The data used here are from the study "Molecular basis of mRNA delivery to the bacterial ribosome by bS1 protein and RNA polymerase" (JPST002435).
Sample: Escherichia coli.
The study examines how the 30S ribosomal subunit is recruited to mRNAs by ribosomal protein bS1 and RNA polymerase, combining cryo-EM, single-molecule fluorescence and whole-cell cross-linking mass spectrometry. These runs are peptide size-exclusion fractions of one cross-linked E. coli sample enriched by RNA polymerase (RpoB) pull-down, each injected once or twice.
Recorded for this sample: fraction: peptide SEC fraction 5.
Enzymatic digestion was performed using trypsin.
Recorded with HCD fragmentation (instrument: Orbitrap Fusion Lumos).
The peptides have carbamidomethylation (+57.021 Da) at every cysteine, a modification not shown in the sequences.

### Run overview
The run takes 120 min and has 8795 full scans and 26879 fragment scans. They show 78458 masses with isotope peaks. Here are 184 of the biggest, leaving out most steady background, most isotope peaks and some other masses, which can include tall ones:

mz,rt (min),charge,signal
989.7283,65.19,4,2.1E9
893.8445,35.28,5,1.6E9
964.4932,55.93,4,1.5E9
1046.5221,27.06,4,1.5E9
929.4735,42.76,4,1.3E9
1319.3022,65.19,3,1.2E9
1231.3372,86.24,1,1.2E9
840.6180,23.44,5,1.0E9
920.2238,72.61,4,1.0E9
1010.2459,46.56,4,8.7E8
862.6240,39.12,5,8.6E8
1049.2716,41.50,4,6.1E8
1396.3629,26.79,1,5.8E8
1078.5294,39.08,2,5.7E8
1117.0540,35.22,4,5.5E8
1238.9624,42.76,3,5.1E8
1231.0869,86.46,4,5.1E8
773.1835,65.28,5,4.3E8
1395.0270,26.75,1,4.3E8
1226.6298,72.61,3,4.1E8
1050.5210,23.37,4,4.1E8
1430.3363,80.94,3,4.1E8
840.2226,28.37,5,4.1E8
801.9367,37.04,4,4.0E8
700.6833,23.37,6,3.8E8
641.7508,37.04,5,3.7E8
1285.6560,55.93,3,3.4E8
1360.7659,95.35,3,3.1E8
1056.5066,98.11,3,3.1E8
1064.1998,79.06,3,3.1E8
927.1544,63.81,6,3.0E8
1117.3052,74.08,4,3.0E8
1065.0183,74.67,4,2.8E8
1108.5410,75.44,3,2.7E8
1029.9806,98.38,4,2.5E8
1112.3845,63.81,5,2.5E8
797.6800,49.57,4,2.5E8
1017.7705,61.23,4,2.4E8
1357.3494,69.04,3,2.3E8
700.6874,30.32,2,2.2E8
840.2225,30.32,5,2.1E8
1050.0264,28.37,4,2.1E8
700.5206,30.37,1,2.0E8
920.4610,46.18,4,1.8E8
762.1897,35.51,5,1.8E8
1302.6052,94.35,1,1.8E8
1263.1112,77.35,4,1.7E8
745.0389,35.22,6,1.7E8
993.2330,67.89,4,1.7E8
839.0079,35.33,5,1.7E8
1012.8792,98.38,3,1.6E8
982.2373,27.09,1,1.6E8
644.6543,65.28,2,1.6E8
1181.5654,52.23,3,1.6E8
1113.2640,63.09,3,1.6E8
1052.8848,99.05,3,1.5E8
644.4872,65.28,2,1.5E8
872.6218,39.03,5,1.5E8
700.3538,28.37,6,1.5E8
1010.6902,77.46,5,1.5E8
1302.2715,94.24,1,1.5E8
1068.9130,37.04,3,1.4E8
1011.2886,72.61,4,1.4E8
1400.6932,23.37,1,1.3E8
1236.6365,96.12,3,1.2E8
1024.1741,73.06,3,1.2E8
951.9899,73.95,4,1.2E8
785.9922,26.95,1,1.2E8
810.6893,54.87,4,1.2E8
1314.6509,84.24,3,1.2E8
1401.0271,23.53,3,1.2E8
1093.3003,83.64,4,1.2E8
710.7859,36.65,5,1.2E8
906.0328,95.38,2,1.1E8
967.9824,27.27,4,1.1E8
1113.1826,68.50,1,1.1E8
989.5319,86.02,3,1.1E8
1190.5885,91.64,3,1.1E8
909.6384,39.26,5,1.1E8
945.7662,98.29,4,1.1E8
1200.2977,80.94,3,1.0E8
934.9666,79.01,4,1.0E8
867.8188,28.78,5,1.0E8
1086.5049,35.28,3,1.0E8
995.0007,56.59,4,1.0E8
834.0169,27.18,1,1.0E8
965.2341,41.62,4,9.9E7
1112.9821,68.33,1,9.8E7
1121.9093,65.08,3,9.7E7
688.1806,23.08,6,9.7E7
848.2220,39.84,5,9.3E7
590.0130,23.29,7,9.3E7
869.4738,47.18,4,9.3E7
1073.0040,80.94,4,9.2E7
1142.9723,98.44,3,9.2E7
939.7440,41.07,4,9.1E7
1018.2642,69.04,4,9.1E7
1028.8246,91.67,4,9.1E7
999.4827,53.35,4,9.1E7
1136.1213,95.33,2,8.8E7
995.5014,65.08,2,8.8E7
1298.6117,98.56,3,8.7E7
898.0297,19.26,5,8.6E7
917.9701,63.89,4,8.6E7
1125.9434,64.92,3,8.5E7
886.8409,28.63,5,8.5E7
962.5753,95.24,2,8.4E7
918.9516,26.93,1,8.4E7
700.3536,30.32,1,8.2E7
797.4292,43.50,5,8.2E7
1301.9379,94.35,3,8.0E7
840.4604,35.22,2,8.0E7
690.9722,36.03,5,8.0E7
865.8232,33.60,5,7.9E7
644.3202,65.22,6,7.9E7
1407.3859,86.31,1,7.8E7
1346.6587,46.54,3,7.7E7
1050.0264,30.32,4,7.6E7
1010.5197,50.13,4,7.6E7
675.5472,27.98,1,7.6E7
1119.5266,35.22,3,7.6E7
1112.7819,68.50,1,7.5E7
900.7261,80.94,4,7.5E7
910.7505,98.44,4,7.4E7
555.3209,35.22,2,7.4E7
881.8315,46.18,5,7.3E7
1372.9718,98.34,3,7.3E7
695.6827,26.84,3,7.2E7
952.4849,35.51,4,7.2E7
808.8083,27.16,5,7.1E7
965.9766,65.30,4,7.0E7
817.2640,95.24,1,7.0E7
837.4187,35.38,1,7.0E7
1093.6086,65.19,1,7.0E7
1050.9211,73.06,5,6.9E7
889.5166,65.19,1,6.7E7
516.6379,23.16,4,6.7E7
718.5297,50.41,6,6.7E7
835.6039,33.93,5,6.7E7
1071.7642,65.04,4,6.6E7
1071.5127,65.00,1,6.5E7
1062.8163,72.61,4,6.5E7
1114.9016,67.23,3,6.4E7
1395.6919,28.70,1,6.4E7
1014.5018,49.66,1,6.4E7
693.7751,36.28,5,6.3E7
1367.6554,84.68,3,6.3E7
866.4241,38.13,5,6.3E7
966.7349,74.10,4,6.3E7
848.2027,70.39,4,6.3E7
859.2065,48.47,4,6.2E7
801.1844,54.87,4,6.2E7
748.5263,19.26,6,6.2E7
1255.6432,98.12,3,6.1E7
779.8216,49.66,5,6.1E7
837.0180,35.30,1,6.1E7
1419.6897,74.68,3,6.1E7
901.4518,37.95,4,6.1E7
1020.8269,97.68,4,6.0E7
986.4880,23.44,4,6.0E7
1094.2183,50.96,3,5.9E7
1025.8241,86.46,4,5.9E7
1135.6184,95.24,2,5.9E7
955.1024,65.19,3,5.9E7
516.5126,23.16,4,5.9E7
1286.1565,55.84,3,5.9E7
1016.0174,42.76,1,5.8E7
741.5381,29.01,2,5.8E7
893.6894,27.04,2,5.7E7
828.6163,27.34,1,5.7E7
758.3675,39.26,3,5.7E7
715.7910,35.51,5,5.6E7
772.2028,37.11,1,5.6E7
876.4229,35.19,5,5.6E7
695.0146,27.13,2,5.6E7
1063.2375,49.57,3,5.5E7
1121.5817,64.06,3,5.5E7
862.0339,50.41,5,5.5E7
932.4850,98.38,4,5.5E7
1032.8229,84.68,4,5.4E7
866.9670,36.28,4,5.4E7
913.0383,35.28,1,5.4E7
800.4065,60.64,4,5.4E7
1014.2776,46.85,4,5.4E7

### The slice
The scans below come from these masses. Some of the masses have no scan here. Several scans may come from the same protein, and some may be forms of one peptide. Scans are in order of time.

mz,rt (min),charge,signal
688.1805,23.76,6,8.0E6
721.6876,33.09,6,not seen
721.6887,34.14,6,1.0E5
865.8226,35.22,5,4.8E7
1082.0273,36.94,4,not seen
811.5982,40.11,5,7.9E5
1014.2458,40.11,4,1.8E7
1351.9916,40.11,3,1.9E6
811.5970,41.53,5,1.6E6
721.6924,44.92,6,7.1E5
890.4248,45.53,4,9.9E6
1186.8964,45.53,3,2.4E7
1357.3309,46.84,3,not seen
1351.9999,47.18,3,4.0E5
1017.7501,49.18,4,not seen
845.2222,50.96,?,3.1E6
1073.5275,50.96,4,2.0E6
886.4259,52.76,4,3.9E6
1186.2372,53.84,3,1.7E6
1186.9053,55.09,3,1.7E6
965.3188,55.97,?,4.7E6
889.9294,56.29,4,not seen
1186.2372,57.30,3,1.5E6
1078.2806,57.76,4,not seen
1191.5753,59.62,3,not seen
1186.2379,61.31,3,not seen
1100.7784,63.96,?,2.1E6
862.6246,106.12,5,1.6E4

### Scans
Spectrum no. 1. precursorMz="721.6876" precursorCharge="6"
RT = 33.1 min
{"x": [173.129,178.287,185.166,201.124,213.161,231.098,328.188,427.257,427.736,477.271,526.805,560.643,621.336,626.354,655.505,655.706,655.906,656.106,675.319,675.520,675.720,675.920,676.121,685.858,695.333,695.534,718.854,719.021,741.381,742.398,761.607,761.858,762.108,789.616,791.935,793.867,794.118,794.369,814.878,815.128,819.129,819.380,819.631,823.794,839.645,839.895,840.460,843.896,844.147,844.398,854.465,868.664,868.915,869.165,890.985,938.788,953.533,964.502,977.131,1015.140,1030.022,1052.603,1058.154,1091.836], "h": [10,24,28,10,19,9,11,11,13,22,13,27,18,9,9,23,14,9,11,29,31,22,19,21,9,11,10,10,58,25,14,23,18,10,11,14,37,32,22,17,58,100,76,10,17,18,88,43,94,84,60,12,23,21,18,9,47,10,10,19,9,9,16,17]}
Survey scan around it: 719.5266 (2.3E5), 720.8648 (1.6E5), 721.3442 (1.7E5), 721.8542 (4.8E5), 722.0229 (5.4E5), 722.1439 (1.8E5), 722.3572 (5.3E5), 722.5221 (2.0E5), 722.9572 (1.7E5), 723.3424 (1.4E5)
Plausible peptides: {"LVDVAQDLVVTEDDCGTHEGIMM[Oxidation]TPVIEGGDVKEPLRDR": 0.80, "LVDVAQDLVVTEDDCGTHEGIM[Oxidation]MTPVIEGGDVKEPLRDR": 0.10}
The site of the modification is ambiguous.
Source protein: DNA-directed RNA polymerase subunit beta' (rpoC, P0A8T8)
Ions assigned under the best match: 621.336 = y11(2+), 685.858 = y12(2+), 742.398 = y13(2+), 791.935 = y14(2+), 840.460 = y15(2+), 560.643 = y15(3+), 890.985 = y16(2+), 964.502 = y17(2+), 1030.022 = y18(2+), 1015.140 = y27(3+), 1058.154 = y28(3+), 1091.836 = y29(3+), 213.161 = b2, 328.188 = b3, 427.257 = b4, 626.354 = b6, 741.381 = b7, 854.465 = b8, 953.533 = b9, 1052.603 = b10, 185.166 = a2, 718.854 = p-17(6+), 719.021 = p-17(6+) 13C

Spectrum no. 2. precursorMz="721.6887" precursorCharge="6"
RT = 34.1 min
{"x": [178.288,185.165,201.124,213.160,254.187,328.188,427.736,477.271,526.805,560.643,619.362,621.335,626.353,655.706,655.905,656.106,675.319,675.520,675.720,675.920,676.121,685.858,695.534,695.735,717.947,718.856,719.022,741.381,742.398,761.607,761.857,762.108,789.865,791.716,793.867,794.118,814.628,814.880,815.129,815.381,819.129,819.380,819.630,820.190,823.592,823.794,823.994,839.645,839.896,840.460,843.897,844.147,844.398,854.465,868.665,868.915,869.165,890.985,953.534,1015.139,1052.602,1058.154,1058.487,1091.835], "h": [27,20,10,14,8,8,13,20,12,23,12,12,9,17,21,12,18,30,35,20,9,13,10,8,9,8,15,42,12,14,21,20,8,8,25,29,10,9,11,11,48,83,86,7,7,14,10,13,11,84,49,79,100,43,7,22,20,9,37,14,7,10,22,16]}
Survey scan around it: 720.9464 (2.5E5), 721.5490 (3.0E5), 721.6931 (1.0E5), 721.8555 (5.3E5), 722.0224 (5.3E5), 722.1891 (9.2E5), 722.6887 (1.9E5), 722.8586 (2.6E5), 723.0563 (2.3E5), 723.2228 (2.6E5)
Plausible peptides: {"LVDVAQDLVVTEDDCGTHEGIMM[Oxidation]TPVIEGGDVKEPLRDR": 0.45, "LVDVAQDLVVTEDDCGTHEGIM[Oxidation]MTPVIEGGDVKEPLRDR": 0.40}
The site of the modification is ambiguous.
Source protein: DNA-directed RNA polymerase subunit beta' (rpoC, P0A8T8)
Ions assigned under the best match: 621.335 = y11(2+), 685.858 = y12(2+), 742.398 = y13(2+), 840.460 = y15(2+), 560.643 = y15(3+), 890.985 = y16(2+), 1015.139 = y27(3+), 1058.154 = y28(3+), 1091.835 = y29(3+), 213.160 = b2, 328.188 = b3, 626.353 = b6, 741.381 = b7, 854.465 = b8, 953.534 = b9, 1052.602 = b10, 185.165 = a2, 718.856 = p-17(6+), 719.022 = p-17(6+) 13C, 1058.487 = y28(3+) 13C

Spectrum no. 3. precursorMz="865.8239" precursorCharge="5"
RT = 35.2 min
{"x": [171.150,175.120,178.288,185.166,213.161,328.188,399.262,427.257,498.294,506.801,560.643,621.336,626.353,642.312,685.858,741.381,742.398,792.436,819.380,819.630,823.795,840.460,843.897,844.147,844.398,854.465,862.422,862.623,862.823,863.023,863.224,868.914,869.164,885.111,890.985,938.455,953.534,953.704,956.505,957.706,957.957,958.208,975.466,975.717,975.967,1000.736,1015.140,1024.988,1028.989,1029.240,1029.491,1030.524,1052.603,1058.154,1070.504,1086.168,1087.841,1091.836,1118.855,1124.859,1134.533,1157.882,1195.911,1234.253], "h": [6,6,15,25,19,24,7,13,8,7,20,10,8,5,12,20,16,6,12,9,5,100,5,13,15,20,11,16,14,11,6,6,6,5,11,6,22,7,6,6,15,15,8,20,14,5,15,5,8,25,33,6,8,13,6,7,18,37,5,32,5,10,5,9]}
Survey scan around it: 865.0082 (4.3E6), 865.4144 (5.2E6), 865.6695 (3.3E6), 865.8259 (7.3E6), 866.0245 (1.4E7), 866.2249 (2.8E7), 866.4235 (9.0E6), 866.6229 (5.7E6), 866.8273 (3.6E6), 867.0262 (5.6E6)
Plausible peptides: {"LVDVAQDLVVTEDDCGTHEGIM[Oxidation]MTPVIEGGDVKEPLRDR": 0.90, "LVDVAQDLVVTEDDCGTHEGIMM[Oxidation]TPVIEGGDVKEPLRDR": 0.05}
The site of the modification is ambiguous.
Source protein: DNA-directed RNA polymerase subunit beta' (rpoC, P0A8T8)
Ions assigned under the best match: 175.120 = y1, 506.801 = y8(2+), 621.336 = y11(2+), 685.858 = y12(2+), 742.398 = y13(2+), 840.460 = y15(2+), 560.643 = y15(3+), 890.985 = y16(2+), 956.505 = y17(2+), 885.111 = y24(3+), 938.455 = y25(3+), 1015.140 = y27(3+), 1058.154 = y28(3+), 1091.836 = y29(3+), 1124.859 = y30(3+), 1157.882 = y31(3+), 213.161 = b2, 328.188 = b3, 427.257 = b4, 498.294 = b5, 626.353 = b6, 741.381 = b7, 854.465 = b8, 953.534 = b9, 1052.603 = b10, 185.166 = a2, 399.262 = a4, 862.422 = p-17(5+), 862.623 = p-17(5+) 13C, 862.823 = p-17(5+) 13C2, 863.023 = p-17(5+) 13C3

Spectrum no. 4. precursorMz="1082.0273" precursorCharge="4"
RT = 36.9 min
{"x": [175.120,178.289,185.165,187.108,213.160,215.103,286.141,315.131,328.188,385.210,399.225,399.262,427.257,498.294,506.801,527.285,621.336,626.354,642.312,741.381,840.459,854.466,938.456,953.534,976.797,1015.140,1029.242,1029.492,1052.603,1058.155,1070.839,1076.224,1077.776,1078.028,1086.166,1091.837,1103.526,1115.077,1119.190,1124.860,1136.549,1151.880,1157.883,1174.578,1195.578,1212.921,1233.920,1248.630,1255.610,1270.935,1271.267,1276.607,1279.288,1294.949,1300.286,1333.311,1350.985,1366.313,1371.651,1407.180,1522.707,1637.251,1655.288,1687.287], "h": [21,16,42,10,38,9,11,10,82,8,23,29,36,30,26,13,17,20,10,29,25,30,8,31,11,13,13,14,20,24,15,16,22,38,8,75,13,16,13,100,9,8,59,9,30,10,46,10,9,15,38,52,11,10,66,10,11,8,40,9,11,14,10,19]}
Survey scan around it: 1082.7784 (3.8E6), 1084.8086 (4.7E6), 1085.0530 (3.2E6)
Plausible peptides: {"LVDVAQDLVVTEDDCGTHEGIMM[Oxidation]TPVIEGGDVKEPLRDR": 0.45, "LVDVAQDLVVTEDDCGTHEGIM[Oxidation]MTPVIEGGDVKEPLRDR": 0.40}
The site of the modification is ambiguous.
Source protein: DNA-directed RNA polymerase subunit beta' (rpoC, P0A8T8)
Ions assigned under the best match: 175.120 = y1, 506.801 = y8(2+), 621.336 = y11(2+), 840.459 = y15(2+), 1115.077 = y20(2+), 1407.180 = y25(2+), 938.456 = y25(3+), 976.797 = y26(3+), 1015.140 = y27(3+), 1058.155 = y28(3+), 1637.251 = y29(2+), 1091.837 = y29(3+), 1124.860 = y30(3+), 1157.883 = y31(3+), 1195.578 = y32(3+), 1233.920 = y33(3+), 1276.607 = y34(3+), 1300.286 = y35(3+), 1333.311 = y36(3+), 1371.651 = y37(3+), 213.160 = b2, 328.188 = b3, 427.257 = b4, 498.294 = b5, 626.354 = b6, 741.381 = b7, 854.466 = b8, 953.534 = b9, 1052.603 = b10, 185.165 = a2, 399.262 = a4, 1077.776 = p-17(4+), 187.108 = VD-28 internal, 215.103 = VD internal, 286.141 = DVA internal, 315.131 = AQD internal, 385.210 = VDVA internal, 399.225 = VIEG internal, 1078.028 = p-17(4+) 13C

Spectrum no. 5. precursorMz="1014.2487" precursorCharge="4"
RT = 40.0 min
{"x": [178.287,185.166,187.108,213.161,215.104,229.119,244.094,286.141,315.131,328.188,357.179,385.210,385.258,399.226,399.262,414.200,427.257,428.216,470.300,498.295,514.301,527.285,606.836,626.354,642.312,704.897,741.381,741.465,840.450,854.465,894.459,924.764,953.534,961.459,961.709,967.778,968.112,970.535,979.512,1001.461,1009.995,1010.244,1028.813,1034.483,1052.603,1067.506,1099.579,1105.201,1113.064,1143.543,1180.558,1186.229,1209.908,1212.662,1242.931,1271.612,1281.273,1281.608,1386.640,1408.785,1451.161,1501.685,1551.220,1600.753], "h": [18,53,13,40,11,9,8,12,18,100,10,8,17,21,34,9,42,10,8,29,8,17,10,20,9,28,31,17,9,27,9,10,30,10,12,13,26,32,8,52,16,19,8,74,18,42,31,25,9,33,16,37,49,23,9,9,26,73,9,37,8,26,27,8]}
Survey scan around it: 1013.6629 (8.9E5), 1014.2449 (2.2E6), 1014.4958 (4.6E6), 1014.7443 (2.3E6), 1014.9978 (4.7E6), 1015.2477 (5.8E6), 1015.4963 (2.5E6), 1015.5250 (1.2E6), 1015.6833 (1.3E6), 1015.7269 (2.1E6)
Against scan 3, this peptide measures about 271.12 Da lighter. Shared peaks include scan 3's b3, b4, b5, b6, b7, b8, b9 and b10. Moved by the same mass, divided by the ion's charge: that scan's y13(2+) to 606.836 (y11(2+) here), y15(2+) to 704.897 (y13(2+) here), y27(3+) to 924.764 (y25(3+) here), y28(3+) to 967.778 (y26(3+) here), y29(3+) to 1001.461 (y27(3+) here).
Plausible peptides: {"LVDVAQDLVVTEDDCGTHEGIMM[Oxidation]TPVIEGGDVKEPLR": 0.55, "LVDVAQDLVVTEDDCGTHEGIM[Oxidation]MTPVIEGGDVKEPLR": 0.45}
The site of the modification is ambiguous.
Source protein: DNA-directed RNA polymerase subunit beta' (rpoC, P0A8T8)
Ions assigned under the best match: 385.258 = y3, 514.301 = y4, 741.465 = y6, 970.535 = y9, 1099.579 = y10, 1212.662 = y11, 606.836 = y11(2+), 1408.785 = y13, 704.897 = y13(2+), 894.459 = y16(2+), 979.512 = y18(2+), 1271.612 = y23(2+), 1386.640 = y25(2+), 924.764 = y25(3+), 1451.161 = y26(2+), 967.778 = y26(3+), 1501.685 = y27(2+), 1001.461 = y27(3+), 1551.220 = y28(2+), 1034.483 = y28(3+), 1600.753 = y29(2+), 1067.506 = y29(3+), 1105.201 = y30(3+), 1143.543 = y31(3+), 1186.229 = y32(3+), 1209.908 = y33(3+), 1242.931 = y34(3+), 1281.273 = y35(3+), 213.161 = b2, 328.188 = b3, 427.257 = b4, 498.295 = b5, 626.354 = b6, 741.381 = b7, 854.465 = b8, 953.534 = b9, 1052.603 = b10, 185.166 = a2, 399.262 = a4, 470.300 = a5, 1009.995 = p-17(4+), 187.108 = VD-28 internal, 215.104 = VD internal, 229.119 = DL internal, 244.094 = QD internal, 286.141 = DVA internal, 315.131 = AQD internal, 357.179 = QDL internal, 385.210 = VDVA internal, 399.226 = VIEG internal, 414.200 = DVAQ internal, 428.216 = AQDL internal, 968.112 = y26(3+) 13C, 1010.244 = p-17(4+) 13C, 1281.608 = y35(3+) 13C

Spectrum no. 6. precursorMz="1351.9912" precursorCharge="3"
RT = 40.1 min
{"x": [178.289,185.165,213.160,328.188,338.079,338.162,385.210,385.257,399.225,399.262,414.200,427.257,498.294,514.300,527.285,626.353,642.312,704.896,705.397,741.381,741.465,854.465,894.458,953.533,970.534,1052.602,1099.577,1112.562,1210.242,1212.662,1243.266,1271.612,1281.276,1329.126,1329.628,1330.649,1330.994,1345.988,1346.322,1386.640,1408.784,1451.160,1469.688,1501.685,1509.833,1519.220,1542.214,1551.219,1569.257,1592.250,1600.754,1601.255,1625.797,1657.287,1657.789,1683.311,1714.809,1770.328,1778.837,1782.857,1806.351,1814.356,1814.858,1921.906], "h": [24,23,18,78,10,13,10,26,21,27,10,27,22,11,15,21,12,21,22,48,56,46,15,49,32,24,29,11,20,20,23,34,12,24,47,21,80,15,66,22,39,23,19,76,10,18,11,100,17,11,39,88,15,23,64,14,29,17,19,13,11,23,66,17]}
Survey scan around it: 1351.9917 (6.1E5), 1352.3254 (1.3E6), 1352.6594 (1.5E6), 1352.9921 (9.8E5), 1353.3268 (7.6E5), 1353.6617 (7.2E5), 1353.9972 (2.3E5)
Against scan 3, the neutral mass is about 271.13 Da lighter. The peaks in common include scan 3's b3, b4, b5, b6, b7, b8, b9 and b10. Moved by the same mass, divided by the ion's charge: scan 3's y15(2+) to 704.896 (y13(2+) here).
Plausible peptides: {"LVDVAQDLVVTEDDCGTHEGIMM[Oxidation]TPVIEGGDVKEPLR": 0.55, "LVDVAQDLVVTEDDCGTHEGIM[Oxidation]MTPVIEGGDVKEPLR": 0.45}
The site of the modification is ambiguous.
Source protein: DNA-directed RNA polymerase subunit beta' (rpoC, P0A8T8)
Ions assigned under the best match: 385.257 = y3, 514.300 = y4, 741.465 = y6, 970.534 = y9, 1099.577 = y10, 1212.662 = y11, 1408.784 = y13, 704.896 = y13(2+), 1509.833 = y14, 894.458 = y16(2+), 1112.562 = y20(2+), 1271.612 = y23(2+), 1329.126 = y24(2+), 1386.640 = y25(2+), 1451.160 = y26(2+), 1501.685 = y27(2+), 1551.219 = y28(2+), 1600.754 = y29(2+), 1657.287 = y30(2+), 1714.809 = y31(2+), 1778.837 = y32(2+), 1814.356 = y33(2+), 1281.276 = y35(3+), 213.160 = b2, 328.188 = b3, 427.257 = b4, 498.294 = b5, 626.353 = b6, 741.381 = b7, 854.465 = b8, 953.533 = b9, 1052.602 = b10, 1519.220 = y28-64(2+), 1542.214 = y28-18(2+), 1592.250 = y29-17(2+), 1770.328 = y32-17(2+), 1469.688 = b27-17(2+), 185.165 = a2, 399.262 = a4, 1345.988 = p-18(3+), 1346.322 = p-17(3+), 385.210 = VDVA internal, 399.225 = VIEG internal, 414.200 = DVAQ internal, 705.397 = y13(2+) 13C, 1329.628 = y24(2+) 13C, 1601.255 = y29(2+) 13C, 1657.789 = y30(2+) 13C, 1814.858 = y33(2+) 13C

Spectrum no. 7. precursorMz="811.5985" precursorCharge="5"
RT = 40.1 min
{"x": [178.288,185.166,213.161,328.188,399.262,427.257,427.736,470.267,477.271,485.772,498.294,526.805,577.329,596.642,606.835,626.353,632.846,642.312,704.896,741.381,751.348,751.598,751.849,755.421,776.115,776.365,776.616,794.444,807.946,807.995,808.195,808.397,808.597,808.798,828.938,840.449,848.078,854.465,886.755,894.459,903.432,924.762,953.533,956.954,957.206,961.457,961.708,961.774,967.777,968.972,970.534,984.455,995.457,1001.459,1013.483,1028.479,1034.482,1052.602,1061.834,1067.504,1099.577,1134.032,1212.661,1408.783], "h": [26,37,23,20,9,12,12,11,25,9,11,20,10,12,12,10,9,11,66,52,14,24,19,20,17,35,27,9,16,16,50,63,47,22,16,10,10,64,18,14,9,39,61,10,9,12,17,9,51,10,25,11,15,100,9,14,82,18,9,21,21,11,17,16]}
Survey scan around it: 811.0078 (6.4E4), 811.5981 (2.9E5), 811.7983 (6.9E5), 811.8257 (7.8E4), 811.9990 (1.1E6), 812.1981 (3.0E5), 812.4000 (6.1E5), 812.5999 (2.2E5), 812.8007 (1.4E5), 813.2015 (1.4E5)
Relative to scan 3, the neutral mass is about 271.13 Da lighter. The peaks in common include scan 3's b3, b4, b5, b6, b7, b8, b9 and b10. Shifted by that mass, divided by the ion's charge: scan 3's y11(2+) to 485.772 (y9(2+) here), y13(2+) to 606.835 (y11(2+) here), y15(2+) to 704.896 (y13(2+) here), y15(3+) to 470.267 (y13(3+) here), y16(2+) to 755.421 (y14(2+) here).
Plausible peptides: {"LVDVAQDLVVTEDDCGTHEGIMM[Oxidation]TPVIEGGDVKEPLR": 0.95, "LVDVAQDLVVTEDDCGTHEGIM[Oxidation]MTPVIEGGDVKEPLR": 0.05}
The site of the modification is ambiguous.
Source protein: DNA-directed RNA polymerase subunit beta' (rpoC, P0A8T8)
Ions assigned under the best match: 970.534 = y9, 485.772 = y9(2+), 1099.577 = y10, 1212.661 = y11, 606.835 = y11(2+), 1408.783 = y13, 704.896 = y13(2+), 470.267 = y13(3+), 755.421 = y14(2+), 828.938 = y15(2+), 894.459 = y16(2+), 596.642 = y16(3+), 848.078 = y23(3+), 924.762 = y25(3+), 967.777 = y26(3+), 1001.459 = y27(3+), 1034.482 = y28(3+), 1067.504 = y29(3+), 213.161 = b2, 328.188 = b3, 427.257 = b4, 498.294 = b5, 626.353 = b6, 741.381 = b7, 854.465 = b8, 953.533 = b9, 1052.602 = b10, 984.455 = b18(2+), 1134.032 = b21(2+), 185.166 = a2, 399.262 = a4, 807.995 = p-18(5+), 808.195 = p-17(5+), 808.397 = p-17(5+) 13C, 808.597 = p-17(5+) 13C2, 808.798 = p-17(5+) 13C3

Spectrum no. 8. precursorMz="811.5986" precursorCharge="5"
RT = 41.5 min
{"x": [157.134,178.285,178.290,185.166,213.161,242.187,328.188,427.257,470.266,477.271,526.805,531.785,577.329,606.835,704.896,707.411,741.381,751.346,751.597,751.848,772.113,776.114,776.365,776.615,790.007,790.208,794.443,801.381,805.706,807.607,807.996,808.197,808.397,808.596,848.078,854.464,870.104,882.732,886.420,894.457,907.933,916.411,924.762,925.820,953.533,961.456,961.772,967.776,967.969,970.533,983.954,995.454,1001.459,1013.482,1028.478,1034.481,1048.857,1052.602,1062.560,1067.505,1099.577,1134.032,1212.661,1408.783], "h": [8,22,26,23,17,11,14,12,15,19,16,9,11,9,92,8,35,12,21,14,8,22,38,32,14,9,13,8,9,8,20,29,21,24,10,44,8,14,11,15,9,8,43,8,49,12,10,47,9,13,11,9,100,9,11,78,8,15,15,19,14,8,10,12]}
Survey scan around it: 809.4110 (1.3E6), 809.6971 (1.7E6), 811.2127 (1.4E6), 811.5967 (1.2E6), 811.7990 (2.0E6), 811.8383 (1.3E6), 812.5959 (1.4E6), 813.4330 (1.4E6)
Same precursor as scan 7. The peaks in common include scan 7's y13(3+), y16(2+), y23(3+), y25(3+), y26(3+), y27(3+), y28(3+) and y29(3+).
Plausible peptides: {"LVDVAQDLVVTEDDCGTHEGIMM[Oxidation]TPVIEGGDVKEPLR": 0.55, "LVDVAQDLVVTEDDCGTHEGIM[Oxidation]MTPVIEGGDVKEPLR": 0.35}
The site of the modification is ambiguous.
Source protein: DNA-directed RNA polymerase subunit beta' (rpoC, P0A8T8)
Ions assigned under the best match: 970.533 = y9, 1099.577 = y10, 1212.661 = y11, 606.835 = y11(2+), 1408.783 = y13, 704.896 = y13(2+), 470.266 = y13(3+), 894.457 = y16(2+), 848.078 = y23(3+), 886.420 = y24(3+), 924.762 = y25(3+), 967.776 = y26(3+), 1001.459 = y27(3+), 1034.481 = y28(3+), 1067.505 = y29(3+), 213.161 = b2, 328.188 = b3, 427.257 = b4, 741.381 = b7, 854.464 = b8, 953.533 = b9, 1052.602 = b10, 1134.032 = b21(2+), 185.166 = a2, 807.996 = p-18(5+), 808.197 = p-17(5+), 808.397 = p-17(5+) 13C, 808.596 = p-17(5+) 13C2

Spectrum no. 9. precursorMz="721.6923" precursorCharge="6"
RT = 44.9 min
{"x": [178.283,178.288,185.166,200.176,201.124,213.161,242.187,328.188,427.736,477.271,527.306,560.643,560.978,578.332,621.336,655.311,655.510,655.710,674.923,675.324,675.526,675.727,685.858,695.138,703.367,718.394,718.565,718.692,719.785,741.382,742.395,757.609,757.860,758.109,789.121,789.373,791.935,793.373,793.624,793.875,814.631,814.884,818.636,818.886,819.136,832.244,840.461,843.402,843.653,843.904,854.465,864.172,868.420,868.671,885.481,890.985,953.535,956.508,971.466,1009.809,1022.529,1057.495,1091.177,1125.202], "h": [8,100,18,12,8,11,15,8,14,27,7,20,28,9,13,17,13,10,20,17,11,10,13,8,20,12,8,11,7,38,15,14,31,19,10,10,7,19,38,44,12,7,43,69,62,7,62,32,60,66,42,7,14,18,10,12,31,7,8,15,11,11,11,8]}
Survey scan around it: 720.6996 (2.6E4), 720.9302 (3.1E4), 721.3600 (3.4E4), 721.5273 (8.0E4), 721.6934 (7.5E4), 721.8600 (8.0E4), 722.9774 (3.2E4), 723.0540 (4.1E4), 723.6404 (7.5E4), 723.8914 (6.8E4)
The same neutral mass as scan 3, at another charge, but 10 min later. The peaks in common include scan 3's b9, y11(2+), y12(2+), y13(2+), y15(2+), y15(3+), y16(2+) and y17(2+).
Plausible peptides: {"LVDVAQDLVVTEDDCGTHEGIM[Oxidation]MTPVIEGGDVKEPLRDR": 0.75, "LVDVAQDLVVTEDDCGTHEGIMM[Oxidation]TPVIEGGDVKEPLRDR": 0.15}
The site of the modification is ambiguous.
Source protein: DNA-directed RNA polymerase subunit beta' (rpoC, P0A8T8)
Ions assigned under the best match: 621.336 = y11(2+), 685.858 = y12(2+), 742.395 = y13(2+), 791.935 = y14(2+), 840.461 = y15(2+), 560.643 = y15(3+), 890.985 = y16(2+), 956.508 = y17(2+), 213.161 = b2, 328.188 = b3, 741.382 = b7, 854.465 = b8, 953.535 = b9, 185.166 = a2, 718.692 = p-18(6+), 560.978 = y15(3+) 13C

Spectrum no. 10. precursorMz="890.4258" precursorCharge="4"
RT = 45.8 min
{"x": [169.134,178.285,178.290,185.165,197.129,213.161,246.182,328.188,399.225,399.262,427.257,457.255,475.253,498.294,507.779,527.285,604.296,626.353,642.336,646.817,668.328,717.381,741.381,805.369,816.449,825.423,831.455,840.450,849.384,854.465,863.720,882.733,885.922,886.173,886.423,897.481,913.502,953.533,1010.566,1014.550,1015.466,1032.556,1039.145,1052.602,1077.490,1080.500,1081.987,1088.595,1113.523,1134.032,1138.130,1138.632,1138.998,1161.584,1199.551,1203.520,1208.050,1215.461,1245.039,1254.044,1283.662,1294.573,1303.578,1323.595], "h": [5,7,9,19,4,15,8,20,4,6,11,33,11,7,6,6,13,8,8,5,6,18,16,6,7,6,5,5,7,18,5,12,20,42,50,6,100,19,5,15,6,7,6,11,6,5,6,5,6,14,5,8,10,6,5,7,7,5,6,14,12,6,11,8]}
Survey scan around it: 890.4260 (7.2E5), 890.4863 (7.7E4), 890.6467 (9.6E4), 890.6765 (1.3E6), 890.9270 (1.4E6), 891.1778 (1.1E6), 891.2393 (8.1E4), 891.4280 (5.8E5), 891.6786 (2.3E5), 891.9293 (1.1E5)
Against scan 7, the neutral mass is about 495.28 Da lighter. Shared peaks include scan 7's b4, b5, b6, b7, b8, b9, b10 and b21(2+). Moved by the same mass, divided by the ion's charge: scan 7's y9 to 475.253 (y5 here), y10 to 604.296 (y6 here), y11 to 717.381 (y7 here), y13 to 913.502 (y9 here), y13(2+) to 457.255 (y9(2+) here).
Plausible peptides: {"LVDVAQDLVVTEDDCGTHEGIMM[Oxidation]TPVIEGGDVK": 0.98}
Source protein: DNA-directed RNA polymerase subunit beta' (rpoC, P0A8T8)
Ions assigned: 246.182 = y2, 475.253 = y5, 604.296 = y6, 717.381 = y7, 816.449 = y8, 913.502 = y9, 457.255 = y9(2+), 1014.550 = y10, 507.779 = y10(2+), 1161.584 = y11, 646.817 = y12(2+), 1138.998 = y21(2+), 1203.520 = y22(2+), 1254.044 = y23(2+), 1303.578 = y24(2+), 213.161 = b2, 328.188 = b3, 427.257 = b4, 498.294 = b5, 626.353 = b6, 741.381 = b7, 854.465 = b8, 953.533 = b9, 1052.602 = b10, 1077.490 = b20(2+), 1134.032 = b21(2+), 1199.551 = b22(2+), 1323.595 = b24(2+), 1015.466 = y19-17(2+), 1245.039 = y23-18(2+), 1294.573 = y24-18(2+), 185.165 = a2, 399.262 = a4, 885.922 = p-18(4+), 886.173 = p-17(4+), 169.134 = PV-28 internal, 197.129 = PV internal, 399.225 = VIEG internal, 886.423 = p-17(4+) 13C

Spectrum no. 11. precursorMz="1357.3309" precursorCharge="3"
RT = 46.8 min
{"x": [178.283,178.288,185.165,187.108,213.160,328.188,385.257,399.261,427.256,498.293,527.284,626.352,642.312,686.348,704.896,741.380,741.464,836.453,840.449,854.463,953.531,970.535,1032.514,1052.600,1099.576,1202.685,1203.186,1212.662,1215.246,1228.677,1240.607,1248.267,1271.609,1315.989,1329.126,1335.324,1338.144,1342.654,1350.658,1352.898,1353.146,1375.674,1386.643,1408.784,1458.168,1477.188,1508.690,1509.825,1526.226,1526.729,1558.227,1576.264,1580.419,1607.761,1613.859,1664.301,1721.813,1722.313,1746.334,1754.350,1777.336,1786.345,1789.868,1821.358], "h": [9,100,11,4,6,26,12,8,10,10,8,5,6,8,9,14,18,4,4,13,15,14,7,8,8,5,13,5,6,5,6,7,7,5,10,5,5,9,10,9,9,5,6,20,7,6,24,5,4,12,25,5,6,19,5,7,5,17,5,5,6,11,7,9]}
Against scan 7, this peptide measures about 16.01 Da heavier. The peaks in common include that scan's b8, b9, b10, y9, y10, y11, y13 and y13(2+).
Plausible peptides: {"LVDVAQDLVVTEDDCGTHEGIM[Oxidation]M[Oxidation]TPVIEGGDVKEPLR": 0.90}
Source protein: DNA-directed RNA polymerase subunit beta' (rpoC, P0A8T8)
Ions assigned: 385.257 = y3, 741.464 = y6, 970.535 = y9, 1099.576 = y10, 1212.662 = y11, 1408.784 = y13, 704.896 = y13(2+), 1509.825 = y14, 1248.267 = y34(3+), 213.160 = b2, 328.188 = b3, 427.256 = b4, 498.293 = b5, 626.352 = b6, 741.380 = b7, 854.463 = b8, 953.531 = b9, 1052.600 = b10, 836.453 = b8-18, 1477.188 = b27-18(2+), 185.165 = a2, 399.261 = a4

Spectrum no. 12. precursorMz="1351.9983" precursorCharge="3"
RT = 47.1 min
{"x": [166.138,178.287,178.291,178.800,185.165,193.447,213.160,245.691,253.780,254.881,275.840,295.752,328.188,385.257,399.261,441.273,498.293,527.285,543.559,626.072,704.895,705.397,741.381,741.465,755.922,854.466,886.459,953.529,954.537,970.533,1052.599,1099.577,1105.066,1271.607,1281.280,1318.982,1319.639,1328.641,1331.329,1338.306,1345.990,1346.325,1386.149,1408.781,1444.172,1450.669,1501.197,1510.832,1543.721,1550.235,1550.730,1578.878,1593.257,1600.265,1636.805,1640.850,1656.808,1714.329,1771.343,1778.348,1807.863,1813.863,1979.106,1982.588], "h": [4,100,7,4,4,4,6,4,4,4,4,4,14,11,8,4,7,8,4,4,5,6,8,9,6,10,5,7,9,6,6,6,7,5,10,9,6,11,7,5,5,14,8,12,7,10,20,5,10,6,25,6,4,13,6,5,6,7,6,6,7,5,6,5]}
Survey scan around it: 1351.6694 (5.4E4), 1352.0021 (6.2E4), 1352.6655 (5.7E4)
The same neutral mass as scan 7, at another charge, but 7 min later. A modification may sit on another residue here, which would move the fragments between the two sites. The peaks in common include that scan's b7, b8, b9, b10, y9, y10, y13 and y13(2+).
Plausible peptides: {"LVDVAQDLVVTEDDCGTHEGIM[Oxidation]MTPVIEGGDVKEPLR": 0.70, "LVDVAQDLVVTEDDCGTHEGIMM[Oxidation]TPVIEGGDVKEPLR": 0.15}
The site of the modification is ambiguous.
Source protein: DNA-directed RNA polymerase subunit beta' (rpoC, P0A8T8)
Ions assigned under the best match: 385.257 = y3, 741.465 = y6, 970.533 = y9, 1099.577 = y10, 1408.781 = y13, 704.895 = y13(2+), 1271.607 = y23(2+), 1281.280 = y35(3+), 213.160 = b2, 328.188 = b3, 498.293 = b5, 741.381 = b7, 854.466 = b8, 953.529 = b9, 1052.599 = b10, 185.165 = a2, 1345.990 = p-18(3+), 1346.325 = p-17(3+), 705.397 = y13(2+) 13C

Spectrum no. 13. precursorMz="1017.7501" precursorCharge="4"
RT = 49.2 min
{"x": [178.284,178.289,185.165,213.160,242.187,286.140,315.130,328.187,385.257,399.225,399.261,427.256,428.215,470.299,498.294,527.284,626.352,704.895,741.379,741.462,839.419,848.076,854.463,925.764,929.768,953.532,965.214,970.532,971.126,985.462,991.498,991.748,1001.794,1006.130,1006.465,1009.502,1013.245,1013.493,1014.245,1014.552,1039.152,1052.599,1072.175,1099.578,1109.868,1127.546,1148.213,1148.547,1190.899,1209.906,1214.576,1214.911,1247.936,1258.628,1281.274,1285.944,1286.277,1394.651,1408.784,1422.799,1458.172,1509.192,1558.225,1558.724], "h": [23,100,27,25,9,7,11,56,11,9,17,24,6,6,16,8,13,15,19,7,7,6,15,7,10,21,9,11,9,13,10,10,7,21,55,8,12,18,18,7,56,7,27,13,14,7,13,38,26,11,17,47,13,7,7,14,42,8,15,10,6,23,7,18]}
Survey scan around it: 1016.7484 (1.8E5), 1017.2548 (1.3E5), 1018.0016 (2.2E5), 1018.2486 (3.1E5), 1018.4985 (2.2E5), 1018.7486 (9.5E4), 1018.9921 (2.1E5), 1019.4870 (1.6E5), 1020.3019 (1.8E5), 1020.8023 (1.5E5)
Plausible peptides: {"LVDVAQDLVVTEDDCGTHE[Methyl]GIM[Oxidation]MTPVIEGGDVKEPLR": 0.10, "LVDVAQDLVVTE[Methyl]DDCGTHEGIM[Oxidation]MTPVIEGGDVKEPLR": 0.10, "LVDVAQDLVVTEDDCGTHE[Methyl]GIMM[Oxidation]TPVIEGGDVKEPLR": 0.10, "anything else": 0.70}
The site of the modification is ambiguous.
Source protein: DNA-directed RNA polymerase subunit beta' (rpoC, P0A8T8), if the peptide is right
Ions assigned under the best match: 385.257 = y3, 741.462 = y6, 970.532 = y9, 1099.578 = y10, 1408.784 = y13, 704.895 = y13(2+), 1458.172 = y26(2+), 1006.130 = y27(3+), 1558.225 = y28(2+), 1039.152 = y28(3+), 1072.175 = y29(3+), 1109.868 = y30(3+), 1148.213 = y31(3+), 1190.899 = y32(3+), 1285.944 = y35(3+), 213.160 = b2, 328.187 = b3, 427.256 = b4, 498.294 = b5, 626.352 = b6, 741.379 = b7, 854.463 = b8, 953.532 = b9, 1052.599 = b10, 185.165 = a2, 399.261 = a4, 470.299 = a5, 1013.245 = p-18(4+), 1013.493 = p-17(4+), 286.140 = DVA internal, 315.130 = AQD internal, 399.225 = VIEG internal, 428.215 = AQDL internal, 1006.465 = y27(3+) 13C, 1148.547 = y31(3+) 13C, 1286.277 = y35(3+) 13C, 1558.724 = y28(2+) 13C

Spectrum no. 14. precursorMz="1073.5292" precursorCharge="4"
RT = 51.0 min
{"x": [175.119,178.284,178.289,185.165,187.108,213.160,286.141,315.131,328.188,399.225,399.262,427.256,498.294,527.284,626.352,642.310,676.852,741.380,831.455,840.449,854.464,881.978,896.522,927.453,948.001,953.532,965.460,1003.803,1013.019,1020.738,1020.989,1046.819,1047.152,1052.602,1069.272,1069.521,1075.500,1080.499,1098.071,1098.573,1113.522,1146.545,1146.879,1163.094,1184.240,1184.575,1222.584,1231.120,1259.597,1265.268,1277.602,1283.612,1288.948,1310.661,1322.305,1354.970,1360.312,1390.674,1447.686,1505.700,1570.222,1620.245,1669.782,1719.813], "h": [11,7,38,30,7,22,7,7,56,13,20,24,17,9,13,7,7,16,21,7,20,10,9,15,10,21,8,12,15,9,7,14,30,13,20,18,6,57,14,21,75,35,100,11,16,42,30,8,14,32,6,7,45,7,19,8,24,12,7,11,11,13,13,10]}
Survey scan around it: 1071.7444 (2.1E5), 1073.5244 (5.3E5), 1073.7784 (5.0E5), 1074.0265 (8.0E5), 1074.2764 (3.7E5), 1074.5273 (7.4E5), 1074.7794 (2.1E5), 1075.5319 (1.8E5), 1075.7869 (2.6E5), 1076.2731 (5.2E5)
Plausible peptides: {"LVDVAQDLVVTEDDCGTHEGIMMTPVIEGGD[Dehydrated]VKEPLRDR": 0.25, "LVDVAQDLVVTEDDCGTHEGIMMTPVIEGGDVKEPLRD[Dehydrated]R": 0.25, "LVDVAQDLVVTEDDCGTHEGIMMTPVIE[Dehydrated]GGDVKEPLRDR": 0.15, "LVDVAQDLVVTEDDCGTHEGIMMTPVIEGGDVKE[Dehydrated]PLRDR": 0.15, "anything else": 0.20}
The site of the modification is ambiguous.
Source protein: DNA-directed RNA polymerase subunit beta' (rpoC, P0A8T8)
Ions assigned under the best match: 175.119 = y1, 676.852 = y12(2+), 831.455 = y15(2+), 881.978 = y16(2+), 1013.019 = y18(2+), 1098.071 = y20(2+), 1231.120 = y22(2+), 1447.686 = y26(2+), 965.460 = y26(3+), 1003.803 = y27(3+), 1046.819 = y28(3+), 1620.245 = y29(2+), 1080.499 = y29(3+), 1669.782 = y30(2+), 1113.522 = y30(3+), 1146.545 = y31(3+), 1184.240 = y32(3+), 1222.584 = y33(3+), 1265.268 = y34(3+), 1288.948 = y35(3+), 1360.312 = y37(3+), 213.160 = b2, 328.188 = b3, 427.256 = b4, 498.294 = b5, 626.352 = b6, 741.380 = b7, 854.464 = b8, 953.532 = b9, 1052.602 = b10, 185.165 = a2, 399.262 = a4, 1069.272 = p-17(4+), 286.141 = DVA internal, 315.131 = AQD internal, 399.225 = VIEG internal, 1047.152 = y28(3+) 13C, 1069.521 = p-17(4+) 13C, 1098.573 = y20(2+) 13C, 1146.879 = y31(3+) 13C, 1184.575 = y32(3+) 13C

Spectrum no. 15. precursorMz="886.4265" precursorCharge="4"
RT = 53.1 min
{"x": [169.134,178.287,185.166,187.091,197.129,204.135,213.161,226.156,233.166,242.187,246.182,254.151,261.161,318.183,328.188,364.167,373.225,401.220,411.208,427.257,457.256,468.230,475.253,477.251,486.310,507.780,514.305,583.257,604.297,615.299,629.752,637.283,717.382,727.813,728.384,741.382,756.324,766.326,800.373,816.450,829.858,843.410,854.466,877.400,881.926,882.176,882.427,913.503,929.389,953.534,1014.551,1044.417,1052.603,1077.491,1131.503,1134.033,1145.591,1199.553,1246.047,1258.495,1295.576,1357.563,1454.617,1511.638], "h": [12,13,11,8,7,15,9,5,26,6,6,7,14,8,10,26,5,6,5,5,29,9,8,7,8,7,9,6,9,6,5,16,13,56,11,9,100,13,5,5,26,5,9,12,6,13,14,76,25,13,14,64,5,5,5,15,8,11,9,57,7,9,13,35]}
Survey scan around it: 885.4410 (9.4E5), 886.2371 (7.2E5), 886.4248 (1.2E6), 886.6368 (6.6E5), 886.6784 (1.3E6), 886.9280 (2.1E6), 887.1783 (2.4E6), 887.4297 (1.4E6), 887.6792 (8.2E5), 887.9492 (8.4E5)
Relative to scan 10, this peptide measures about 16.00 Da lighter. Recurring here: scan 10's y5, y6, y7, y8, y9, y9(2+), y10 and y10(2+). Shifted by that mass, divided by the ion's charge: that scan's y11 to 1145.591, y23(2+) to 1246.047, y24(2+) to 1295.576.
Plausible peptides: {"LVDVAQDLVVTEDDCGTHEGIMMTPVIEGGDVK": 0.99}
Source protein: DNA-directed RNA polymerase subunit beta' (rpoC, P0A8T8)
Ions assigned: 246.182 = y2, 475.253 = y5, 604.297 = y6, 717.382 = y7, 816.450 = y8, 913.503 = y9, 457.256 = y9(2+), 1014.551 = y10, 507.780 = y10(2+), 1145.591 = y11, 1246.047 = y23(2+), 1295.576 = y24(2+), 213.161 = b2, 328.188 = b3, 427.257 = b4, 741.382 = b7, 854.466 = b8, 953.534 = b9, 1052.603 = b10, 1077.491 = b20(2+), 1134.033 = b21(2+), 1199.553 = b22(2+), 185.166 = a2, 881.926 = p-18(4+), 882.176 = p-17(4+), 882.427 = p-17(4+) 13C

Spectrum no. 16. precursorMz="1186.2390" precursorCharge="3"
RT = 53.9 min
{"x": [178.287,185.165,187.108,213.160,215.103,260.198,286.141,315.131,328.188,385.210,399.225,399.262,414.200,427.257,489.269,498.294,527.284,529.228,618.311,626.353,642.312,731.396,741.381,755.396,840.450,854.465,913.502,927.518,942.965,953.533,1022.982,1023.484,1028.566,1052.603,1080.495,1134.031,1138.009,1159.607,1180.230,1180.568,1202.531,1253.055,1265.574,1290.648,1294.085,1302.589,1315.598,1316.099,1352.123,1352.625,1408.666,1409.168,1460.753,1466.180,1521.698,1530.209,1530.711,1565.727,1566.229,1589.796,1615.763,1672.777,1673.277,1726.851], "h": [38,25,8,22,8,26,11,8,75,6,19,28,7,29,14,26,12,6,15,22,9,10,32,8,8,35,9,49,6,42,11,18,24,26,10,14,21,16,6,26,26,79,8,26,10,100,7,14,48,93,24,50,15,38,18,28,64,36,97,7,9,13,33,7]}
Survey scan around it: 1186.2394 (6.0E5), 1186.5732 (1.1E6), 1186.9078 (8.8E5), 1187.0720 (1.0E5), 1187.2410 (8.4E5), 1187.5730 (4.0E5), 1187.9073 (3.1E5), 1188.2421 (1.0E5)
Plausible peptides: unknown

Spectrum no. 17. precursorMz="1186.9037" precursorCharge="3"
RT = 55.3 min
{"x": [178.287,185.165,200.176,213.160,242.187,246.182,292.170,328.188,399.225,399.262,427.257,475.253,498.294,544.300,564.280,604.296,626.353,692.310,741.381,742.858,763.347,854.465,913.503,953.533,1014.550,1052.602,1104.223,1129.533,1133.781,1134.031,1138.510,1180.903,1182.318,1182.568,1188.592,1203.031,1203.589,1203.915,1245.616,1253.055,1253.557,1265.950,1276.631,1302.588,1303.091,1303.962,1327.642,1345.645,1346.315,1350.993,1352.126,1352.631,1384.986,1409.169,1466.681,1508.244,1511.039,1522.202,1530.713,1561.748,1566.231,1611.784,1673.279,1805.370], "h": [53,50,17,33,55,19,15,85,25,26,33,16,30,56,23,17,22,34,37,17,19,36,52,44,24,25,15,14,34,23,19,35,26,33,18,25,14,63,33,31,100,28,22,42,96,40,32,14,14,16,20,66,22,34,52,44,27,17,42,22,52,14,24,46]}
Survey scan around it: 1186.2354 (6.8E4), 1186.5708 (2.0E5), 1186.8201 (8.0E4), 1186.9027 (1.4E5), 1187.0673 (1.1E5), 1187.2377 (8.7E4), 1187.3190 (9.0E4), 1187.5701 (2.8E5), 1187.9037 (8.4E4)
Plausible peptides: {"LVDVAQDLVVTEDDCGTHEGIMM[Oxidation]TPVIEGGDVK": 0.45, "LVDVAQDLVVTEDDCGTHEGIM[Oxidation]MTPVIEGGDVK": 0.40}
The site of the modification is ambiguous.
Source protein: DNA-directed RNA polymerase subunit beta' (rpoC, P0A8T8)
Ions assigned under the best match: 246.182 = y2, 475.253 = y5, 604.296 = y6, 913.503 = y9, 1014.550 = y10, 213.160 = b2, 328.188 = b3, 427.257 = b4, 498.294 = b5, 626.353 = b6, 741.381 = b7, 854.465 = b8, 953.533 = b9, 1052.602 = b10, 1134.031 = b21(2+), 1522.202 = y28-18(2+), 185.165 = a2, 399.262 = a4, 1180.903 = p-18(3+), 399.225 = VIEG internal

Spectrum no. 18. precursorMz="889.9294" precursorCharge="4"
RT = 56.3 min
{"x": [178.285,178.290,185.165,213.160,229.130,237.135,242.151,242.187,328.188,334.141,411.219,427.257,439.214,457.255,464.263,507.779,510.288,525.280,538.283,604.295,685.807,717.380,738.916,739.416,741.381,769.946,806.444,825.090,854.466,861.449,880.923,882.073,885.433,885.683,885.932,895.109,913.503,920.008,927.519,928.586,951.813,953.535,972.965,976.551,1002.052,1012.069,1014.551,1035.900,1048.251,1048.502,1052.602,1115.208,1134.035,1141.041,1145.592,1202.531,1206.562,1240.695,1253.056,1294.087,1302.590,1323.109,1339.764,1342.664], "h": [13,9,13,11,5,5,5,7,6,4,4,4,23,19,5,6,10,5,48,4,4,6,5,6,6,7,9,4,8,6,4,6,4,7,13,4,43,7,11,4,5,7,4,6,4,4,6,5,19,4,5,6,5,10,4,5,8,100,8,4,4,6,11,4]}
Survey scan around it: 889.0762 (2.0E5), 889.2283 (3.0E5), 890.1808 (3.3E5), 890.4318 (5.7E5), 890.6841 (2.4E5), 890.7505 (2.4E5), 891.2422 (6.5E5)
Plausible peptides: unknown

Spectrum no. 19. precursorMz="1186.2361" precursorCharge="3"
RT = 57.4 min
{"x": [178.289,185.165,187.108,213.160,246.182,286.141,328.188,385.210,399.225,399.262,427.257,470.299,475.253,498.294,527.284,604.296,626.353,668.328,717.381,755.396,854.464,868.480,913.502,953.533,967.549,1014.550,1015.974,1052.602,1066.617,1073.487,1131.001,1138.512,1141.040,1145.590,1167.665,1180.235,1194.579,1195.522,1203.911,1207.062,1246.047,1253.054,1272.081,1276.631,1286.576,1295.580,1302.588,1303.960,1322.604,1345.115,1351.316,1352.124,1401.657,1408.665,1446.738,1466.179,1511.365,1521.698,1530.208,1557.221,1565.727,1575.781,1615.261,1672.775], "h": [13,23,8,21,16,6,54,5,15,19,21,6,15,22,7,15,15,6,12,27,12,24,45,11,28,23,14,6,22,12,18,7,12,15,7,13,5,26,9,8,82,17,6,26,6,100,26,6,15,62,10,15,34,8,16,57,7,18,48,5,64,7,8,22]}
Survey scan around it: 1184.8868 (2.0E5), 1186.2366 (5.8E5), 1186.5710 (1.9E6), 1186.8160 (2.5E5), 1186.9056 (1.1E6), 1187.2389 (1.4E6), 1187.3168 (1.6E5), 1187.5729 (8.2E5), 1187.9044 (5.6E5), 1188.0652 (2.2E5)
Plausible peptides: none found

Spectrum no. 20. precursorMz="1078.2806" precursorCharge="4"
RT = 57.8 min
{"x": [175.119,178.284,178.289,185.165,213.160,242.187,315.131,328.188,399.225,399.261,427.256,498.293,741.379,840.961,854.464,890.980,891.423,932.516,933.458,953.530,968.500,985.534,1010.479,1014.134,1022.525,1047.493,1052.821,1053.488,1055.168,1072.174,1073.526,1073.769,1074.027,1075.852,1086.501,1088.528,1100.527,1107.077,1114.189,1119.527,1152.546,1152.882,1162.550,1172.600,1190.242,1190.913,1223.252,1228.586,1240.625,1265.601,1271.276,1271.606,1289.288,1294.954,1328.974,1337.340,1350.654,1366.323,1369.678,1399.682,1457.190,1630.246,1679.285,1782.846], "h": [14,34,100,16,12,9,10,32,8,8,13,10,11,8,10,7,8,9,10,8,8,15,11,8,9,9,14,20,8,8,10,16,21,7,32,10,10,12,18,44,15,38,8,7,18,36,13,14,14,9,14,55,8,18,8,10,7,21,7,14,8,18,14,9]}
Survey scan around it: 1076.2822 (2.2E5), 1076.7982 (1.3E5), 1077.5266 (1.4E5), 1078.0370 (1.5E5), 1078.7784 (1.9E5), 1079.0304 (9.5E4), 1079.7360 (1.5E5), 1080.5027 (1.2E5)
Plausible peptides: not identified

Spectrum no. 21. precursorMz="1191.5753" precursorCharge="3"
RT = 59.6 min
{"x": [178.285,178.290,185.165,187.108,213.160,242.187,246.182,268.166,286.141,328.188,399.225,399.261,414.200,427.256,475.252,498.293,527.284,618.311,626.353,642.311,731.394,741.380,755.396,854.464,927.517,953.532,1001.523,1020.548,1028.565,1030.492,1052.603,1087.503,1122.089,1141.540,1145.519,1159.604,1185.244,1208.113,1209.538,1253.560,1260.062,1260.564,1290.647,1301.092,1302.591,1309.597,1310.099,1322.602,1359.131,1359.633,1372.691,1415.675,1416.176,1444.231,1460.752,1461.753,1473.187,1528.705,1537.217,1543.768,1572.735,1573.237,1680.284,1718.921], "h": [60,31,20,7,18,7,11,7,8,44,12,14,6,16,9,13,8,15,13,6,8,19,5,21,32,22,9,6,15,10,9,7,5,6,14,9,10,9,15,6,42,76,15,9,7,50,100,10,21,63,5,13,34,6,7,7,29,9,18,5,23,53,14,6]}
Against scan 10, the neutral mass is about 14.03 Da heavier. The peaks in common include that scan's b5, b6, b7, b8, b9, b10, y2 and y5. Moved by the same mass: scan 10's y6 to 618.311, y7 to 731.394, y9 to 927.517, y10 to 1028.565.
Plausible peptides: {"LVDVAQDLVVTEDDCGTH[Oxidation]EGIMMTPVIE[Methyl]GGDVK": 0.85, "LVDVAQDLVVTEDDCGTHEGIM[Oxidation]MTPVIE[Methyl]GGDVK": 0.05}
The site of the modification is ambiguous.
Source protein: DNA-directed RNA polymerase subunit beta' (rpoC, P0A8T8)
Ions assigned under the best match: 246.182 = y2, 475.252 = y5, 618.311 = y6, 731.394 = y7, 927.517 = y9, 1028.565 = y10, 1159.604 = y11, 1290.647 = y12, 1460.752 = y14, 213.160 = b2, 328.188 = b3, 427.256 = b4, 498.293 = b5, 626.353 = b6, 741.380 = b7, 854.464 = b8, 953.532 = b9, 1052.603 = b10, 185.165 = a2, 399.261 = a4, 286.141 = DVA internal, 414.200 = DVAQ internal, 1461.753 = y14 13C

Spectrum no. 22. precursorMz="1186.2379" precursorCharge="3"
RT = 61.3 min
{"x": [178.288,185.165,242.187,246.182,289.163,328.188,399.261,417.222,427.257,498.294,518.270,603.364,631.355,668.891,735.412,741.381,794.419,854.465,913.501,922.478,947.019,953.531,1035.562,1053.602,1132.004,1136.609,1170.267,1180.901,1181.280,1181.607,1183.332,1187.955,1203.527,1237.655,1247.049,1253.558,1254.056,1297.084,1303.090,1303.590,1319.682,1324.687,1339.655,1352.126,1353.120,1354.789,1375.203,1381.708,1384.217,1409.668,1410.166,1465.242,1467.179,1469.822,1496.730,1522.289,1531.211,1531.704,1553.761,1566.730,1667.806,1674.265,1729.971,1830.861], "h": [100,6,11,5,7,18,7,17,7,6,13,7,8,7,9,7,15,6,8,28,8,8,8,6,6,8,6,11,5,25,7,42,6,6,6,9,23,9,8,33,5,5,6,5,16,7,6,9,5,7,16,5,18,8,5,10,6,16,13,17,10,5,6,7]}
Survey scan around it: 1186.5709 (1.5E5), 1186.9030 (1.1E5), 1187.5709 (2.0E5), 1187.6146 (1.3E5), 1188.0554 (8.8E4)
Plausible peptides: {"LVDVAQDLVVTEDDCGTHE[Methyl]GIMMTPVIEGGDVK": 0.15, "LVDVAQDLVVTE[Methyl]DDCGTHEGIMMTPVIEGGDVK": 0.10, "LVDVAQDLVVTED[Methyl]DCGTHEGIMMTPVIEGGDVK": 0.05, "LVDVAQDLVVTEDD[Methyl]CGTHEGIMMTPVIEGGDVK": 0.05, "anything else": 0.65}
The site of the modification is ambiguous.
Source protein: DNA-directed RNA polymerase subunit beta' (rpoC, P0A8T8), if the peptide is right
Ions assigned under the best match: 246.182 = y2, 913.501 = y9, 1352.126 = y25(2+), 328.188 = b3, 427.257 = b4, 498.294 = b5, 741.381 = b7, 854.465 = b8, 953.531 = b9, 1830.861 = b17, 185.165 = a2, 399.261 = a4

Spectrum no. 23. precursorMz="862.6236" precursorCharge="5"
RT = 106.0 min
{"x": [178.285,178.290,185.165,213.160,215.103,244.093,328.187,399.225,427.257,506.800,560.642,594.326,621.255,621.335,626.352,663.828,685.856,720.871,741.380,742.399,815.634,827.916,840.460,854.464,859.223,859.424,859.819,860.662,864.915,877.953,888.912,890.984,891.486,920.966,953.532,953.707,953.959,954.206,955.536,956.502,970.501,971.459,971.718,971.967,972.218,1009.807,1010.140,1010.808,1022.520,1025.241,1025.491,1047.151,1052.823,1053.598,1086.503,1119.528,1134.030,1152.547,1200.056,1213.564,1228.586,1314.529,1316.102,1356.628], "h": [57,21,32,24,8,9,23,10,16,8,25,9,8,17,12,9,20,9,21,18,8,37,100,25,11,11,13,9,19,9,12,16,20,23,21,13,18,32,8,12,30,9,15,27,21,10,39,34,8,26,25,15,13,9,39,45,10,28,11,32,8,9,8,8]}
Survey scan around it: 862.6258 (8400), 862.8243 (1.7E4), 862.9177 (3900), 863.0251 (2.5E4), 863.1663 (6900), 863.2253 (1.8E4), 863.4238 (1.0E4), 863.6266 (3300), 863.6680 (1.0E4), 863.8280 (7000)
Against scan 3, this peptide measures about 16.00 Da lighter. Recurring here: scan 3's y8(2+), y11(2+), y12(2+), y13(2+), y15(2+), y15(3+), y16(2+) and y17(2+). Moved by the same mass, divided by the ion's charge: that scan's y27(3+) to 1009.807, y28(3+) to 1052.823, y29(3+) to 1086.503, y30(3+) to 1119.528, y31(3+) to 1152.547.
Plausible peptides: {"LVDVAQDLVVTEDDCGTHEGIMMTPVIEGGDVKEPLRDR": 0.99}
Source protein: DNA-directed RNA polymerase subunit beta' (rpoC, P0A8T8)
Ions assigned: 506.800 = y8(2+), 621.335 = y11(2+), 685.856 = y12(2+), 742.399 = y13(2+), 840.460 = y15(2+), 560.642 = y15(3+), 890.984 = y16(2+), 594.326 = y16(3+), 956.502 = y17(2+), 971.459 = y26(3+), 1009.807 = y27(3+), 1052.823 = y28(3+), 1086.503 = y29(3+), 1119.528 = y30(3+), 1152.547 = y31(3+), 1228.586 = y33(3+), 213.160 = b2, 328.187 = b3, 427.257 = b4, 626.352 = b6, 741.380 = b7, 854.464 = b8, 953.532 = b9, 1134.030 = b21(2+), 185.165 = a2, 859.223 = p-17(5+), 215.103 = VD internal, 244.093 = QD internal, 399.225 = VIEG internal, 859.424 = p-17(5+) 13C, 891.486 = y16(2+) 13C

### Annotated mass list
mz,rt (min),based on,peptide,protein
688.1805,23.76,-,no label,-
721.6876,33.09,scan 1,LVDVAQDLVVTEDDCGTHEGIMM[Oxidation]TPVIEGGDVKEPLRDR (site uncertain),rpoC
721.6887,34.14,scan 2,LVDVAQDLVVTEDDCGTHEGIMM[Oxidation]TPVIEGGDVKEPLRDR (site uncertain),rpoC
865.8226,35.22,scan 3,LVDVAQDLVVTEDDCGTHEGIM[Oxidation]MTPVIEGGDVKEPLRDR (site uncertain),rpoC
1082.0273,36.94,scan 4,LVDVAQDLVVTEDDCGTHEGIMM[Oxidation]TPVIEGGDVKEPLRDR (site uncertain),rpoC
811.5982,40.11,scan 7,LVDVAQDLVVTEDDCGTHEGIMM[Oxidation]TPVIEGGDVKEPLR (site uncertain),rpoC
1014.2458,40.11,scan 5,LVDVAQDLVVTEDDCGTHEGIMM[Oxidation]TPVIEGGDVKEPLR (site uncertain),rpoC
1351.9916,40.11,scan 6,LVDVAQDLVVTEDDCGTHEGIMM[Oxidation]TPVIEGGDVKEPLR (site uncertain),rpoC
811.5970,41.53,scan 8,LVDVAQDLVVTEDDCGTHEGIMM[Oxidation]TPVIEGGDVKEPLR (site uncertain),rpoC
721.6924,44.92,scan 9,LVDVAQDLVVTEDDCGTHEGIM[Oxidation]MTPVIEGGDVKEPLRDR (site uncertain),rpoC
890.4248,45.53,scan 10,LVDVAQDLVVTEDDCGTHEGIMM[Oxidation]TPVIEGGDVK,rpoC
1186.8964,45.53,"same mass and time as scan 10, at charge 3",LVDVAQDLVVTEDDCGTHEGIMM[Oxidation]TPVIEGGDVK,rpoC
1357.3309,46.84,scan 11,LVDVAQDLVVTEDDCGTHEGIM[Oxidation]M[Oxidation]TPVIEGGDVKEPLR,rpoC
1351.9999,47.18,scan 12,LVDVAQDLVVTEDDCGTHEGIM[Oxidation]MTPVIEGGDVKEPLR (site uncertain),rpoC
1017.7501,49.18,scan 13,LVDVAQDLVVTEDDCGTHE[Methyl]GIM[Oxidation]MTPVIEGGDVKEPLR (only a guess),"rpoC, if the peptide is right"
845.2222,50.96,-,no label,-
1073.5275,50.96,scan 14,LVDVAQDLVVTEDDCGTHEGIMMTPVIEGGD[Dehydrated]VKEPLRDR (site uncertain),rpoC
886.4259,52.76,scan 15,LVDVAQDLVVTEDDCGTHEGIMMTPVIEGGDVK,rpoC
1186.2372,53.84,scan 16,no label,-
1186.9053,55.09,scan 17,LVDVAQDLVVTEDDCGTHEGIMM[Oxidation]TPVIEGGDVK (site uncertain),rpoC
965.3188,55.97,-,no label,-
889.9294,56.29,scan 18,no label,-
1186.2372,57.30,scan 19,no label,-
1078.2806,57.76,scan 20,no label,-
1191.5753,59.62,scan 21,LVDVAQDLVVTEDDCGTH[Oxidation]EGIMMTPVIE[Methyl]GGDVK (site uncertain),rpoC
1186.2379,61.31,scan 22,LVDVAQDLVVTEDDCGTHE[Methyl]GIMMTPVIEGGDVK (only a guess),"rpoC, if the peptide is right"
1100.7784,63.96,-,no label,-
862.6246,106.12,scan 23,LVDVAQDLVVTEDDCGTHEGIMMTPVIEGGDVKEPLRDR,rpoC

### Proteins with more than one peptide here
- Scans 1, 2, 3, 4, 5, 6, 7, 8, 9, 10, 11, 12, 14, 15, 17, 21 and 23: 3 peptides of DNA-directed RNA polymerase subunit beta' (rpoC, P0A8T8). These scans cover residues 800-838 of its 1407 residues. Scans 13 and 22 may belong here too.